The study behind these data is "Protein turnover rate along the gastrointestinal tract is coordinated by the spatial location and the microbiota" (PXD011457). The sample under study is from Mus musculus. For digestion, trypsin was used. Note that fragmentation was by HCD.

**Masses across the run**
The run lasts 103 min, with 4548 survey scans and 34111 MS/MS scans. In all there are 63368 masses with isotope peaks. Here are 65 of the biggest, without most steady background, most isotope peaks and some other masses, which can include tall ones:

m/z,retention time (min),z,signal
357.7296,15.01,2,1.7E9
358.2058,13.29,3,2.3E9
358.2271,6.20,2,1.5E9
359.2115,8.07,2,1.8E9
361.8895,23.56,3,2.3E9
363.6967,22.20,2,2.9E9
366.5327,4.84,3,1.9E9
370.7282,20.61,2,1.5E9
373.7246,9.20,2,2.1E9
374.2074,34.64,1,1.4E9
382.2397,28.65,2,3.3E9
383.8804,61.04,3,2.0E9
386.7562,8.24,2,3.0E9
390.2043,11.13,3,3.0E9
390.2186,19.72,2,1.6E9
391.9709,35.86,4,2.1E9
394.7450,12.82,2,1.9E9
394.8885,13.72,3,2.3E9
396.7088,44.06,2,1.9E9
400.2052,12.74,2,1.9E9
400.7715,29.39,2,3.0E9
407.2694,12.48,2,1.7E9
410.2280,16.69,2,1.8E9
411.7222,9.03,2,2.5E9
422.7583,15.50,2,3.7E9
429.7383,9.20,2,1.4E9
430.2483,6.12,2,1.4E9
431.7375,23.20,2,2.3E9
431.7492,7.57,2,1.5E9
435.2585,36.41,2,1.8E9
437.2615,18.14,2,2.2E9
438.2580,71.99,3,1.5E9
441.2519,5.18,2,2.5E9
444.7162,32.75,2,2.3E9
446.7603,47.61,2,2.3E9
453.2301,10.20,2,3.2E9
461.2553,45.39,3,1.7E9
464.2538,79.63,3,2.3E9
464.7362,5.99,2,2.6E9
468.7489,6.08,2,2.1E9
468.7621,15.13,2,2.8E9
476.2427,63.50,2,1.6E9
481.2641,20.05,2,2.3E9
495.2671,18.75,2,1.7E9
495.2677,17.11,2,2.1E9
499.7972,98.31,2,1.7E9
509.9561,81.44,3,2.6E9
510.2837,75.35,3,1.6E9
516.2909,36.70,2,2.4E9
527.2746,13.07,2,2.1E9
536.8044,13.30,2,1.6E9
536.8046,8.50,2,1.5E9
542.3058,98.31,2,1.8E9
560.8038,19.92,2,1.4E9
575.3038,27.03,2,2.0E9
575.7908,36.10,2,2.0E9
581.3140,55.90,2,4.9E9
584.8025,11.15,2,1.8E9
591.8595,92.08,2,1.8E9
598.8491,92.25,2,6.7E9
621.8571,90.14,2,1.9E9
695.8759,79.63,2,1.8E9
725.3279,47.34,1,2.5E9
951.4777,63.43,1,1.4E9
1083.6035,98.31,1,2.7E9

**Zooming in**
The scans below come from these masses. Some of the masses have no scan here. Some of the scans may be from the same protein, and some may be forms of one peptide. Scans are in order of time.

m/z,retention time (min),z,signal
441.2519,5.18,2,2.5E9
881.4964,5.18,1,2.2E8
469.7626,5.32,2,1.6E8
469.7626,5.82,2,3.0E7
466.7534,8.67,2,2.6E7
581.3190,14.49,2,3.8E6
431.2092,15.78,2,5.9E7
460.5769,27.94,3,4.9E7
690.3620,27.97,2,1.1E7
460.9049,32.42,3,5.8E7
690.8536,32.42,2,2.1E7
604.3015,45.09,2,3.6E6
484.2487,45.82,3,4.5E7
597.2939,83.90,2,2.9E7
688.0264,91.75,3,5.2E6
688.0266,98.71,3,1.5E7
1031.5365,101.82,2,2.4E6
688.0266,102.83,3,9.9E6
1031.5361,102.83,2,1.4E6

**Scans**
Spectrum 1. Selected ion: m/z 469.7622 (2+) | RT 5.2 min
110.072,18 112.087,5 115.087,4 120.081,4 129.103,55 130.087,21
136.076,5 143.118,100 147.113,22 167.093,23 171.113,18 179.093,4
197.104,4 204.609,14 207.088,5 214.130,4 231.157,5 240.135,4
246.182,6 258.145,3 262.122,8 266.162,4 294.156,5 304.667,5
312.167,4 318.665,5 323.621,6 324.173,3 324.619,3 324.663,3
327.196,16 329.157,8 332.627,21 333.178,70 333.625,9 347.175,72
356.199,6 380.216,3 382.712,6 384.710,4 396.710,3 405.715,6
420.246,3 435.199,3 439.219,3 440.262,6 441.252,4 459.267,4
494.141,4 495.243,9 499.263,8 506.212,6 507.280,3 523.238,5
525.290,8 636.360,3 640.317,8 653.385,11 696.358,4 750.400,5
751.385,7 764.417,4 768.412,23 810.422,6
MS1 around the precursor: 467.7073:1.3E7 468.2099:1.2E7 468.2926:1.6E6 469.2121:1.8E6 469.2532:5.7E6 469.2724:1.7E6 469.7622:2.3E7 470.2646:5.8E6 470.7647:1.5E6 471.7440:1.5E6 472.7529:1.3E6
Fragment assignments:
- y1, 147.113
- y2, 246.182
- y3, 440.262
- y5, 653.385
- y5^2, 327.196
- y6, 768.412
- y6^2, 384.710
- y7^2, 441.252
- b2, 171.113
- b5, 499.263
- b6^2, 347.175
- b7^2, 396.710
- y1-H2O, 129.103
- y1-NH3, 130.087
- y5-NH3, 636.360
- y6-H2O, 750.400
- y6-NH3, 751.385
- a2, 143.118
- a3, 258.145
- internal GR, 214.130
- internal H(+57.02)V-CO, 266.162
- internal H(+57.02)V, 294.156
- internal DGR, 329.157
- internal GRH(+57.02)V, 507.280
- internal DGRH(+57.02), 523.238
- H immonium, 110.072
- R-NH3 immonium, 112.087
Match: GLDGRH(+57.02)VK
Reliability: highly likely, 90%

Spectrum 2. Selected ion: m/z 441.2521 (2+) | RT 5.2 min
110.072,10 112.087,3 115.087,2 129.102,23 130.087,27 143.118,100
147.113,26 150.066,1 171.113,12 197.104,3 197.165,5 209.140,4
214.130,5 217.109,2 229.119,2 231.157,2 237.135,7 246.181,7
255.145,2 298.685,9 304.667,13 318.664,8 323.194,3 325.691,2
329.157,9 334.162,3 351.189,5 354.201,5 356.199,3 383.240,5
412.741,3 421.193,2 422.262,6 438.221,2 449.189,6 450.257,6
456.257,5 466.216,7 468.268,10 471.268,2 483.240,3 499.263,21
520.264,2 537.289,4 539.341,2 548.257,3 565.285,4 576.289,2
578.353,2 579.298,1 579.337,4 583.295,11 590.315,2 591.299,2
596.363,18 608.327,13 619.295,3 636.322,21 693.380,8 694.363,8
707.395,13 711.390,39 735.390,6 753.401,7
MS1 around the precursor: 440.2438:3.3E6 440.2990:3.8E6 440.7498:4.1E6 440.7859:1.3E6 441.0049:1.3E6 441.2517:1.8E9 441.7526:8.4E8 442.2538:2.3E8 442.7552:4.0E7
Compared with scan 1, the neutral mass is about 57.02 Da lighter. The peaks in common include scan 1's b2, b5, y1 and y2. Moved by the same mass, divided by the ion's charge: scan 1's b6^2 to 318.664, y3 to 383.240, y5 to 596.363, y5^2 to 298.685, y6 to 711.390.
Fragment assignments:
- y1, 147.113
- y2, 246.181
- y3, 383.240
- y4, 539.341
- y5, 596.363
- y5^2, 298.685
- y6, 711.390
- y6^2, 356.199
- y7^2, 412.741
- b2, 171.113
- b5, 499.263
- b6, 636.322
- b6^2, 318.664
- b7, 735.390
- y1-H2O, 129.102
- y1-NH3, 130.087
- y5-NH3, 579.337
- y6-H2O, 693.380
- y6-NH3, 694.363
- b6-NH3, 619.295
- a2, 143.118
- a5, 471.268
- a6, 608.327
- a7, 707.395
- internal HV-CO, 209.140
- internal GR, 214.130
- internal LD, 229.119
- internal HV, 237.135
- internal DGR, 329.157
- internal GRH, 351.189
- internal GRHV, 450.257
- internal DGRH, 466.216
- H immonium, 110.072
- R-NH3 immonium, 112.087
Match: GLDGRHVK
Reliability: almost certain, 99%

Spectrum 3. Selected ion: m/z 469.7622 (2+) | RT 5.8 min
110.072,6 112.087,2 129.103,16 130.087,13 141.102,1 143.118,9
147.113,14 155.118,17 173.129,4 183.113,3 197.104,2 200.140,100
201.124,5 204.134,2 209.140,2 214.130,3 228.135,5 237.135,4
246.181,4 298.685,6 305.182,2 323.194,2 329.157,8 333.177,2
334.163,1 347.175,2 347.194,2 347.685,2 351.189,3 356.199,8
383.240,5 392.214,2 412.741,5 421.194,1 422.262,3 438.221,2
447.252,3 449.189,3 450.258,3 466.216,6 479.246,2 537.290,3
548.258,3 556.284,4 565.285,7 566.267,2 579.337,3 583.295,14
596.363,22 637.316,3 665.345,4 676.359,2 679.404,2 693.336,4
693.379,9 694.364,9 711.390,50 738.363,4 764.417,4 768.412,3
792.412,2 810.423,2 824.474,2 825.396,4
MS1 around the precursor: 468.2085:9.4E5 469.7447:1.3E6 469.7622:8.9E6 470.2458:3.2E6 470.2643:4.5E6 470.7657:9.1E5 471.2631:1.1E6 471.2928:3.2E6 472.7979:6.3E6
The same precursor as scan 1. A modification may sit on another residue here, which would move the fragments between the two sites. The peaks in common include that scan's b6^2, y1 and y2.
Fragment assignments:
- y1, 147.113
- y2, 246.181
- y3, 383.240
- y5, 596.363
- y5^2, 298.685
- y6, 711.390
- y6^2, 356.199
- y7, 824.474
- y7^2, 412.741
- b2, 228.135
- b5, 556.284
- b6^2, 347.175
- b7, 792.412
- y1-H2O, 129.103
- y1-NH3, 130.087
- y5-NH3, 579.337
- y6-H2O, 693.379
- y6-NH3, 694.364
- y6-H2O^2, 347.194
- y6-NH3^2, 347.685
- a2, 200.140
- a7, 764.417
- internal HV-CO, 209.140
- internal GR, 214.130
- internal HV, 237.135
- internal DGR, 329.157
- internal GRH, 351.189
- internal GRHV, 450.258
- internal DGRH, 466.216
- H immonium, 110.072
- R-NH3 immonium, 112.087
Match: (+57.02)-GLDGRHVK
Reliability: more likely than not, 80%

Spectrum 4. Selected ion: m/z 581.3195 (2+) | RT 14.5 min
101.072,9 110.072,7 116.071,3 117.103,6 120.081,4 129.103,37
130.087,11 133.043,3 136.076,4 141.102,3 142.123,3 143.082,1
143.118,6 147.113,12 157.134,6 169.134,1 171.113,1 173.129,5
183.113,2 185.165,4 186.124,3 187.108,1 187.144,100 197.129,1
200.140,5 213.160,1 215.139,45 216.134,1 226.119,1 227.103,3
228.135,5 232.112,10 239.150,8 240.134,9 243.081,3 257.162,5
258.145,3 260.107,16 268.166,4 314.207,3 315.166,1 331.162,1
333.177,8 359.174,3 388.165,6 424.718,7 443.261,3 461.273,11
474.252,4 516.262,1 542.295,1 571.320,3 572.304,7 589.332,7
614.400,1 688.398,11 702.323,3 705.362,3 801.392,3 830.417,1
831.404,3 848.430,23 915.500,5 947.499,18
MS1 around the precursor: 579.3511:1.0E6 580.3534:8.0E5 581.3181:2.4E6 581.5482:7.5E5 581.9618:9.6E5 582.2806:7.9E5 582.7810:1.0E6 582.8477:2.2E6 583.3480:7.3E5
Fragment assignments:
- y1, 147.113
- y3, 333.177
- y4, 461.273
- y5, 589.332
- y6, 688.398
- y7, 848.430
- y7^2, 424.718
- y8, 947.499
- y8^2, 474.252
- b2, 215.139
- b3, 314.207
- y1-H2O, 129.103
- y1-NH3, 130.087
- y2-H2O, 258.145
- y3-H2O, 315.166
- y4-H2O, 443.261
- y5-H2O, 571.320
- y7-H2O, 830.417
- y7-NH3, 831.404
- b2-H2O, 197.129
- a2, 187.144
- internal LV-CO, 185.165
- internal KG, 186.124
- internal VQ-CO, 200.140
- internal LV, 213.160
- internal VQ, 228.135
- internal VC(+57.02)-CO, 232.112
- internal QK, 257.162
- internal VC(+57.02), 260.107
- internal VC(+57.02)V, 359.174
- internal C(+57.02)VQ, 388.165
- internal C(+57.02)VQK, 516.262
- Q immonium, 101.072
- C(cam) immonium, 133.043
Match: TLVC(+57.02)VQKGEK
Reliability: almost certain, 99%

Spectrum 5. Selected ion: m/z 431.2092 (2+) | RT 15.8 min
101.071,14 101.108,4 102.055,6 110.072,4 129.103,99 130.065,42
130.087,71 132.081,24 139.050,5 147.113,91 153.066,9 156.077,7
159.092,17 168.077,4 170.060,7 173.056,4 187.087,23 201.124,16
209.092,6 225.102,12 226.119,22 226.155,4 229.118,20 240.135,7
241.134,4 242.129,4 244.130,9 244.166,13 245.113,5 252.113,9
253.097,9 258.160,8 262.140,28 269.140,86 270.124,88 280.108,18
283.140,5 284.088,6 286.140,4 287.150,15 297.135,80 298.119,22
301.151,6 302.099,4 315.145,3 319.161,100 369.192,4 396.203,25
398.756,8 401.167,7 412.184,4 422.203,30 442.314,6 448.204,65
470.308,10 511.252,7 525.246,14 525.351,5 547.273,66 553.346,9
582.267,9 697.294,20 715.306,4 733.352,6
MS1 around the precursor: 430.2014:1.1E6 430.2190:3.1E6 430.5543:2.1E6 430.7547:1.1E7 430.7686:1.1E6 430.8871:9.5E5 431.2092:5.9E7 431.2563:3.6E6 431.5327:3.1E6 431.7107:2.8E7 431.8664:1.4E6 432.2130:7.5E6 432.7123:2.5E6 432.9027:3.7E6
Fragment assignments:
- y1, 147.113
- y2, 262.140
- y3, 319.161
- y4, 448.204
- y5, 547.273
- y6, 733.352
- b2, 315.145
- b6, 715.306
- y1-H2O, 129.103
- y1-NH3, 130.087
- y2-H2O, 244.130
- y2-NH3, 245.113
- y3-H2O, 301.151
- b2-H2O, 297.135
- b2-NH3, 298.119
- b3-H2O, 396.203
- b4-H2O, 525.246
- b5-H2O, 582.267
- b6-H2O, 697.294
- a1, 101.071
- a2, 287.150
- parent-H2O^2, 422.203
- internal GD, 173.056
- internal VE-CO, 201.124
- internal VE, 229.118
- internal EGD-H2O, 284.088
- internal VEG, 286.140
- internal EGD, 302.099
- internal VEGD, 401.167
- K immonium, 101.108
- E immonium, 102.055
- W immonium, 159.092
Match: QWVEGDK
Reliability: almost certain, 99%

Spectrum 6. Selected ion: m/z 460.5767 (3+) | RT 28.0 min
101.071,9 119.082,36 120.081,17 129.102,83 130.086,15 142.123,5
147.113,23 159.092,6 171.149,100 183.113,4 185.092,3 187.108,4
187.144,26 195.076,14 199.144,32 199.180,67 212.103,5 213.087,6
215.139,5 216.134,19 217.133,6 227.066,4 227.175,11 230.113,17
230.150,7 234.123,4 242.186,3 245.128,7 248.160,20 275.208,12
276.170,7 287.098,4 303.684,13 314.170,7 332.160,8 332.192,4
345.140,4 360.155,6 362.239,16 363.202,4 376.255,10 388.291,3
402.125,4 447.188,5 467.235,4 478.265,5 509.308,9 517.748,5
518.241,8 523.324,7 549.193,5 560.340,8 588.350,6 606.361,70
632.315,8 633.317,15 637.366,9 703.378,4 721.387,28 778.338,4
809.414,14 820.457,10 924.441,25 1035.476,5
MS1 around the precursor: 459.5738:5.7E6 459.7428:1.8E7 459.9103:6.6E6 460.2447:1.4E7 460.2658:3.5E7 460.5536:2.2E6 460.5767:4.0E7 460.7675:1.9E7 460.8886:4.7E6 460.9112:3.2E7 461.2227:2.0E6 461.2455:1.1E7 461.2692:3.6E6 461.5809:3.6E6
Fragment assignments:
- y1, 147.113
- y2, 248.160
- y3, 376.255
- y4, 523.324
- y5, 637.366
- y7, 809.414
- y8, 924.441
- b2, 227.175
- y1-H2O, 129.102
- y1-NH3, 130.086
- y2-H2O, 230.150
- y9-NH3, 1035.476
- y9-H2O^2, 517.748
- y9-NH3^2, 518.241
- a2, 199.180
- internal GDN, 287.098
- internal TQD, 345.140
- internal DGDN, 402.125
- Q immonium, 101.071
- F immonium, 120.081
Match: IITQDGDNFKTK
Reliability: almost certain, 99%
Another precursor seems to contribute: VVDPFSKK (2+), giving b2 199.144, y2 275.208, b3 314.170, y3 362.239, y4 509.308, y5 606.361, y6 721.387, y7 820.457

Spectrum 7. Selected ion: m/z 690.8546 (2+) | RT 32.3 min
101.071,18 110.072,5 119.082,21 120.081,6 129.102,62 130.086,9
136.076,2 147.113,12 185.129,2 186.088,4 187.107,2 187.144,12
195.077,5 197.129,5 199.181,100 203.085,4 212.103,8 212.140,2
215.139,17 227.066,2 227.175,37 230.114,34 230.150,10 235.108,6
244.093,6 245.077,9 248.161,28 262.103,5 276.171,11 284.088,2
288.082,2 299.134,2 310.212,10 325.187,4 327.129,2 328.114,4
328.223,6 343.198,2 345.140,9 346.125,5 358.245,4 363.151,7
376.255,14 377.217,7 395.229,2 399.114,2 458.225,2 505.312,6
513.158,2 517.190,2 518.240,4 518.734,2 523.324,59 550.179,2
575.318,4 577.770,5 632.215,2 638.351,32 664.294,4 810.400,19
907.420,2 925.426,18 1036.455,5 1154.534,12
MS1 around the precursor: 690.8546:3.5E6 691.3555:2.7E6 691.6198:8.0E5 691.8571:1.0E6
Compared with scan 6, the neutral mass is about 0.99 Da heavier. Recurring here: scan 6's b2, y1, y2, y3 and y4. Moved by the same mass: scan 6's y5 to 638.351, y7 to 810.400, y8 to 925.426.
Fragment assignments:
- y1, 147.113
- y2, 248.161
- y3, 376.255
- y4, 523.324
- y5, 638.351
- y7, 810.400
- y8, 925.426
- y10, 1154.534
- y10^2, 577.770
- b2, 227.175
- b3, 328.223
- y1-H2O, 129.102
- y1-NH3, 130.086
- y2-H2O, 230.150
- y3-H2O, 358.245
- y4-H2O, 505.312
- y8-H2O, 907.420
- y9-NH3, 1036.455
- y9-H2O^2, 518.240
- y9-NH3^2, 518.734
- b3-H2O, 310.212
- a2, 199.181
- internal IT-CO, 187.144
- internal IT-H2O, 197.129
- internal TQ-H2O, 212.103
- internal IT, 215.139
- internal TQ, 230.114
- internal QD, 244.093
- internal FK, 276.171
- internal DGD, 288.082
- internal ITQ-H2O, 325.187
- internal TQD-H2O, 327.129
- internal ITQ, 343.198
- internal TQD, 345.140
- internal FKT, 377.217
- internal ITQD, 458.225
- Q immonium, 101.071
- F immonium, 120.081
Match: IITQDGDN(+0.98)FKTK
Reliability: almost certain, 99%

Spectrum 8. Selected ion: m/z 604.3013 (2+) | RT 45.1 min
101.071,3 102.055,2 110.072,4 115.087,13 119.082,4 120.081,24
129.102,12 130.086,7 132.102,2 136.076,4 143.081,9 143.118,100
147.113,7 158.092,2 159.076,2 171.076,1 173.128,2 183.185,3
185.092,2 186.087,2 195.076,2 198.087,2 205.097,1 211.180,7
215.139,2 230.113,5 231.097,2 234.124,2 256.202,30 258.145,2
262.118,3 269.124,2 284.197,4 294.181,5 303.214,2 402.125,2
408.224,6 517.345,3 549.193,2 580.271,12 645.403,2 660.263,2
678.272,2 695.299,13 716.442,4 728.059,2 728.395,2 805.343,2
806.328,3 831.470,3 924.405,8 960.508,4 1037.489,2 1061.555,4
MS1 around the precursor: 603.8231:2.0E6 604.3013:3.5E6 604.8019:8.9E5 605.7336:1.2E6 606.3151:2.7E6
Fragment assignments:
- y1, 147.113
- y2, 294.181
- y3, 408.224
- y5, 580.271
- y6, 695.299
- y8, 924.405
- y9, 1037.489
- b2, 284.197
- y1-H2O, 129.102
- y1-NH3, 130.086
- y6-NH3, 678.272
- y7-H2O, 805.343
- y7-NH3, 806.328
- a1, 143.118
- a2, 256.202
- internal IT, 215.139
- internal TQ, 230.113
- internal NF-CO, 234.124
- internal NF, 262.118
- internal DGDN, 402.125
- Q immonium, 101.071
- F immonium, 120.081
Match: (+57.02)-IITQDGDNFK
Reliability: highly likely, 90%

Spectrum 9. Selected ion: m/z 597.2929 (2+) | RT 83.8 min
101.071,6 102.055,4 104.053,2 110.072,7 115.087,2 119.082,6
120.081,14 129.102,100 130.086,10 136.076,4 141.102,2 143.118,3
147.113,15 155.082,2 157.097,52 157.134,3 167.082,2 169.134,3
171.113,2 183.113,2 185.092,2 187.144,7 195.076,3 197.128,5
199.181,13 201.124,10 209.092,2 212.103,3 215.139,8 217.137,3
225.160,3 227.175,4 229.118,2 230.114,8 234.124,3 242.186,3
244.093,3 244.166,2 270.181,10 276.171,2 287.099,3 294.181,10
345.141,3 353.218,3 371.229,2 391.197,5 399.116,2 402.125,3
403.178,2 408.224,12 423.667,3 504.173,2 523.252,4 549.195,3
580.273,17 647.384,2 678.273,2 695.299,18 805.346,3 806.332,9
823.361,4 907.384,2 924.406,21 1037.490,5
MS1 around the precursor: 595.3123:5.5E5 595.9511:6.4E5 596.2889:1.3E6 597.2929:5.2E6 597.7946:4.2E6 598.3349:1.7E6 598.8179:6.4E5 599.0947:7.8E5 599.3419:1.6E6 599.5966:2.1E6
Relative to scan 8, this peptide measures about 14.02 Da lighter. Recurring here: scan 8's y1, y2, y3, y5, y6, y8 and y9. Moved by the same mass: scan 8's b2 to 270.181.
Fragment assignments:
- y1, 147.113
- y2, 294.181
- y3, 408.224
- y4, 523.252
- y5, 580.273
- y6, 695.299
- y7, 823.361
- y8, 924.406
- y9, 1037.490
- b1, 157.097
- b2, 270.181
- b3, 371.229
- y1-NH3, 130.086
- y2-H2O, 276.171
- y3-NH3, 391.197
- y6-NH3, 678.273
- y7-H2O, 805.346
- y7-NH3, 806.332
- y7-H2O^2, 403.178
- y8-NH3, 907.384
- b3-H2O, 353.218
- a1, 129.102
- a2, 242.186
- internal IT-CO, 187.144
- internal IT-H2O, 197.128
- internal TQ-H2O, 212.103
- internal IT, 215.139
- internal TQ, 230.114
- internal QD, 244.093
- internal GDN, 287.099
- internal TQD, 345.141
- internal DGDN, 402.125
- Q immonium, 101.071
- F immonium, 120.081
Match: (+43.01)-IITQDGDNFK
Reliability: highly likely, 90%

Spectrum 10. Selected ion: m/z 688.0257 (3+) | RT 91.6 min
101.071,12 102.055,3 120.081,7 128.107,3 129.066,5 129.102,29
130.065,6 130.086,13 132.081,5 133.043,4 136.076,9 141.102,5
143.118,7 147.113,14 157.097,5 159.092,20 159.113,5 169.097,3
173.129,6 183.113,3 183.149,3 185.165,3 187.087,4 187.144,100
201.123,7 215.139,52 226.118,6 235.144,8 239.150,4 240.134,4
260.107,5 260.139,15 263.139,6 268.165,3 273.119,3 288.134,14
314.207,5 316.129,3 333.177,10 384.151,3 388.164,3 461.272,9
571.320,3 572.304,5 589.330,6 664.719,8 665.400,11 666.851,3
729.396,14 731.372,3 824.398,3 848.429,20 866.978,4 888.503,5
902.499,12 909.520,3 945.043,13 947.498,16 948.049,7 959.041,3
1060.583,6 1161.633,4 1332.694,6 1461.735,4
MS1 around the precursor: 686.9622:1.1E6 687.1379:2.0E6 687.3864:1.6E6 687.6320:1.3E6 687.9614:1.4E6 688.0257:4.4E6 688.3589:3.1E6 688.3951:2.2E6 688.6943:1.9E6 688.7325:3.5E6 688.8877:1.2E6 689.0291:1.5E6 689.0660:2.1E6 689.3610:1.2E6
Compared with scan 4, the neutral mass is about 900.43 Da heavier. Recurring here: scan 4's b2, b3, y1, y3, y4, y5, y7 and y8.
Fragment assignments:
- y1, 147.113
- y3, 333.177
- y4, 461.272
- y5, 589.330
- y7, 848.429
- y8, 947.498
- y9, 1060.583
- y10, 1161.633
- y12, 1332.694
- y12^2, 666.851
- y13, 1461.735
- y13^2, 731.372
- b2, 215.139
- b3, 314.207
- y1-H2O, 129.102
- y1-NH3, 130.086
- y5-H2O, 571.320
- y5-NH3, 572.304
- a2, 187.144
- internal VT-CO, 173.129
- internal VT-H2O, 183.113
- internal VT, 201.123
- internal VC(+57.02), 260.107
- internal TW-CO, 260.139
- internal GNT, 273.119
- internal TW, 288.134
- internal WE, 316.129
- internal C(+57.02)VQ, 388.164
- Q immonium, 101.071
- E immonium, 102.055
- C(cam) immonium, 133.043
- W immonium, 159.092
Match: TLVTWEGNTLVC(+57.02)VQKGEK
Reliability: almost certain, 99%

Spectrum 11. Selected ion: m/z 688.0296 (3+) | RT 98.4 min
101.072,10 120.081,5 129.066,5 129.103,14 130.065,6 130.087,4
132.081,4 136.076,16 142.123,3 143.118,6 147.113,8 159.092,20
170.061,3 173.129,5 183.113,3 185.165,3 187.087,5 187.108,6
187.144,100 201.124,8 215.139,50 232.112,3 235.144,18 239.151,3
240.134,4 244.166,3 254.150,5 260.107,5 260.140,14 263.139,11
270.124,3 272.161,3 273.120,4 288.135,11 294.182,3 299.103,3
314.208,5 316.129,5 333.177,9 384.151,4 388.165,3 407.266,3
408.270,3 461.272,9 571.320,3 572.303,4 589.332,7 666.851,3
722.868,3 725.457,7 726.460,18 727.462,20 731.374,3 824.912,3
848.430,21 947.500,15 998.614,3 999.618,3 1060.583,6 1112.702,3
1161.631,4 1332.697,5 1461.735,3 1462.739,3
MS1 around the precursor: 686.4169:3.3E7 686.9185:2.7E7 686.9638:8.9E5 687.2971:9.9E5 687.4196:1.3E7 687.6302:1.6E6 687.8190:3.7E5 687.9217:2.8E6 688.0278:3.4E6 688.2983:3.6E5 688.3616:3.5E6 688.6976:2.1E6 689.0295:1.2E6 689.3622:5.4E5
The same precursor as scan 10, but 7 min later. The peaks in common include that scan's y7, y8, y9, y10, y12, y12^2, y13 and y13^2.
Fragment assignments:
- y1, 147.113
- y3, 333.177
- y4, 461.272
- y5, 589.332
- y7, 848.430
- y8, 947.500
- y9, 1060.583
- y10, 1161.631
- y12, 1332.697
- y12^2, 666.851
- y13, 1461.735
- y13^2, 731.374
- b2, 215.139
- b3, 314.208
- y1-H2O, 129.103
- y1-NH3, 130.087
- y5-H2O, 571.320
- y5-NH3, 572.303
- a2, 187.144
- internal VT-CO, 173.129
- internal VT-H2O, 183.113
- internal VT, 201.124
- internal VC(+57.02)-CO, 232.112
- internal VC(+57.02), 260.107
- internal TW-CO, 260.140
- internal TW-H2O, 270.124
- internal GNT, 273.120
- internal TW, 288.135
- internal WE, 316.129
- internal C(+57.02)VQ, 388.165
- Q immonium, 101.072
- W immonium, 159.092
- y13 13C, 1462.739
Match: TLVTWEGNTLVC(+57.02)VQKGEK
Reliability: almost certain, 99%

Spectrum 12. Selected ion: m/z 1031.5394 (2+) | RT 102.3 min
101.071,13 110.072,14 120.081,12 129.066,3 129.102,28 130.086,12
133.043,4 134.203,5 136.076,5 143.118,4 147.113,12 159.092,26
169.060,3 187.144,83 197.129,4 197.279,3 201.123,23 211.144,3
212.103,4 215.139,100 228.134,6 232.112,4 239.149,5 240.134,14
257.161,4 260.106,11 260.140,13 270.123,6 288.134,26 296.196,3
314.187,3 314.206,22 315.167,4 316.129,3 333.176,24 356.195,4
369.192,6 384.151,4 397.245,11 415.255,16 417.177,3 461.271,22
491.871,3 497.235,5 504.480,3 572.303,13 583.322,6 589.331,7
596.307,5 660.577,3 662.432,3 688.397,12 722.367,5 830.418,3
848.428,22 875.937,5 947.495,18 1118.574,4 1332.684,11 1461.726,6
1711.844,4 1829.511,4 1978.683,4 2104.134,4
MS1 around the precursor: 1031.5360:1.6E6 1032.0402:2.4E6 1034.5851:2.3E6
The same neutral mass as scan 11, at another charge, but 4 min later. Shared peaks include that scan's y1, y3, y4, y5, y7, y8, y12 and y13.
Fragment assignments:
- y1, 147.113
- y3, 333.176
- y4, 461.271
- y5, 589.331
- y6, 688.397
- y7, 848.428
- y8, 947.495
- y12, 1332.684
- y13, 1461.726
- b2, 215.139
- b3, 314.206
- b4, 415.255
- y1-H2O, 129.102
- y1-NH3, 130.086
- y3-H2O, 315.167
- y5-NH3, 572.303
- y7-H2O, 830.418
- y13-H2O^2, 722.367
- b2-H2O, 197.129
- b3-H2O, 296.196
- b4-H2O, 397.245
- b5-H2O, 583.322
- a2, 187.144
- internal VT, 201.123
- internal VQ, 228.134
- internal VC(+57.02)-CO, 232.112
- internal QK, 257.161
- internal VC(+57.02), 260.106
- internal TW-CO, 260.140
- internal TW-H2O, 270.123
- internal TW, 288.134
- internal WE, 316.129
- internal TWE, 417.177
- Q immonium, 101.071
- C(cam) immonium, 133.043
- W immonium, 159.092
Match: TLVTWEGNTLVC(+57.02)VQKGEK
Reliability: almost certain, 99%

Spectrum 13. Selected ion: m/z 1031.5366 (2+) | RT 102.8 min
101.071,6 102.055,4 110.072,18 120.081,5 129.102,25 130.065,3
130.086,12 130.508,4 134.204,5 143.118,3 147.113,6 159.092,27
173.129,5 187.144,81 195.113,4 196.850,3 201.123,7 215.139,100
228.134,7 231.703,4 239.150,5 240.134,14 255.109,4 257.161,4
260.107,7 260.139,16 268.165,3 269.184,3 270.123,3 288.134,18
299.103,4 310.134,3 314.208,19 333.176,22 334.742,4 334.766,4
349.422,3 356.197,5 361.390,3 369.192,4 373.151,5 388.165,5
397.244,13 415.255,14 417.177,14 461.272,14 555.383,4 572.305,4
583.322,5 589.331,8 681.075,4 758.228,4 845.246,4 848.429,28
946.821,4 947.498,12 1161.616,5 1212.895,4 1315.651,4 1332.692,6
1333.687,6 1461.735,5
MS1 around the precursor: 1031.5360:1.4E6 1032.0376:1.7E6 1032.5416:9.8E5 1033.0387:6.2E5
The same neutral mass as scan 10, in a different charge state, but 11 min later. The peaks in common include that scan's y1, y3, y4, y5, y7, y8, y12 and y13.
Fragment assignments:
- y1, 147.113
- y3, 333.176
- y4, 461.272
- y5, 589.331
- y7, 848.429
- y8, 947.498
- y12, 1332.692
- y13, 1461.735
- b2, 215.139
- b3, 314.208
- b4, 415.255
- y1-H2O, 129.102
- y1-NH3, 130.086
- y5-NH3, 572.305
- b4-H2O, 397.244
- b5-H2O, 583.322
- a2, 187.144
- internal VT-CO, 173.129
- internal VT, 201.123
- internal VQ, 228.134
- internal QK, 257.161
- internal VC(+57.02), 260.107
- internal TW-CO, 260.139
- internal TW-H2O, 270.123
- internal TW, 288.134
- internal WEG, 373.151
- internal C(+57.02)VQ, 388.165
- internal TWE, 417.177
- Q immonium, 101.071
- E immonium, 102.055
- W immonium, 159.092
- y12 13C, 1333.687
Match: TLVTWEGNTLVC(+57.02)VQKGEK
Reliability: almost certain, 99%

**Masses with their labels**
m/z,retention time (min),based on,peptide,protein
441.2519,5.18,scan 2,GLDGRHVK,Rbp2
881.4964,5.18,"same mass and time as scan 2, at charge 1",GLDGRHVK,Rbp2
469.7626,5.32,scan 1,GLDGRH(+57.02)VK,Rbp2
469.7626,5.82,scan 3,(+57.02)-GLDGRHVK (uncertain),"Rbp2, if the peptide is right"
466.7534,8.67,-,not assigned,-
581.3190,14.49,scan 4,TLVC(+57.02)VQKGEK,Rbp2
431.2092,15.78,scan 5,QWVEGDK,Rbp2
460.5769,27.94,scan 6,IITQDGDNFKTK,Rbp2
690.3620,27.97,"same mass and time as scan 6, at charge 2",IITQDGDNFKTK,Rbp2
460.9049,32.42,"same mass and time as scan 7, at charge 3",IITQDGDN(+0.98)FKTK,Rbp2
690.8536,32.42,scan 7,IITQDGDN(+0.98)FKTK,Rbp2
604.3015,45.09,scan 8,(+57.02)-IITQDGDNFK,Rbp2
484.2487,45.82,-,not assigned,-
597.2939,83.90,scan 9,(+43.01)-IITQDGDNFK,Rbp2
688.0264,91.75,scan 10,TLVTWEGNTLVC(+57.02)VQKGEK,Rbp2
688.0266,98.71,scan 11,TLVTWEGNTLVC(+57.02)VQKGEK,Rbp2
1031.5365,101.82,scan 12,TLVTWEGNTLVC(+57.02)VQKGEK,Rbp2
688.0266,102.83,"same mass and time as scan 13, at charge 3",TLVTWEGNTLVC(+57.02)VQKGEK,Rbp2
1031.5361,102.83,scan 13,TLVTWEGNTLVC(+57.02)VQKGEK,Rbp2

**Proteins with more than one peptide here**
- Scans 1, 2, 4, 5, 6, 7, 8, 9, 10, 11, 12 and 13: 6 peptides of Retinol-binding protein 2 (Rbp2, Q08652). These scans cover residues 42-53, 77-102 and 109-115 of its 134 residues. Scan 3 may belong here too.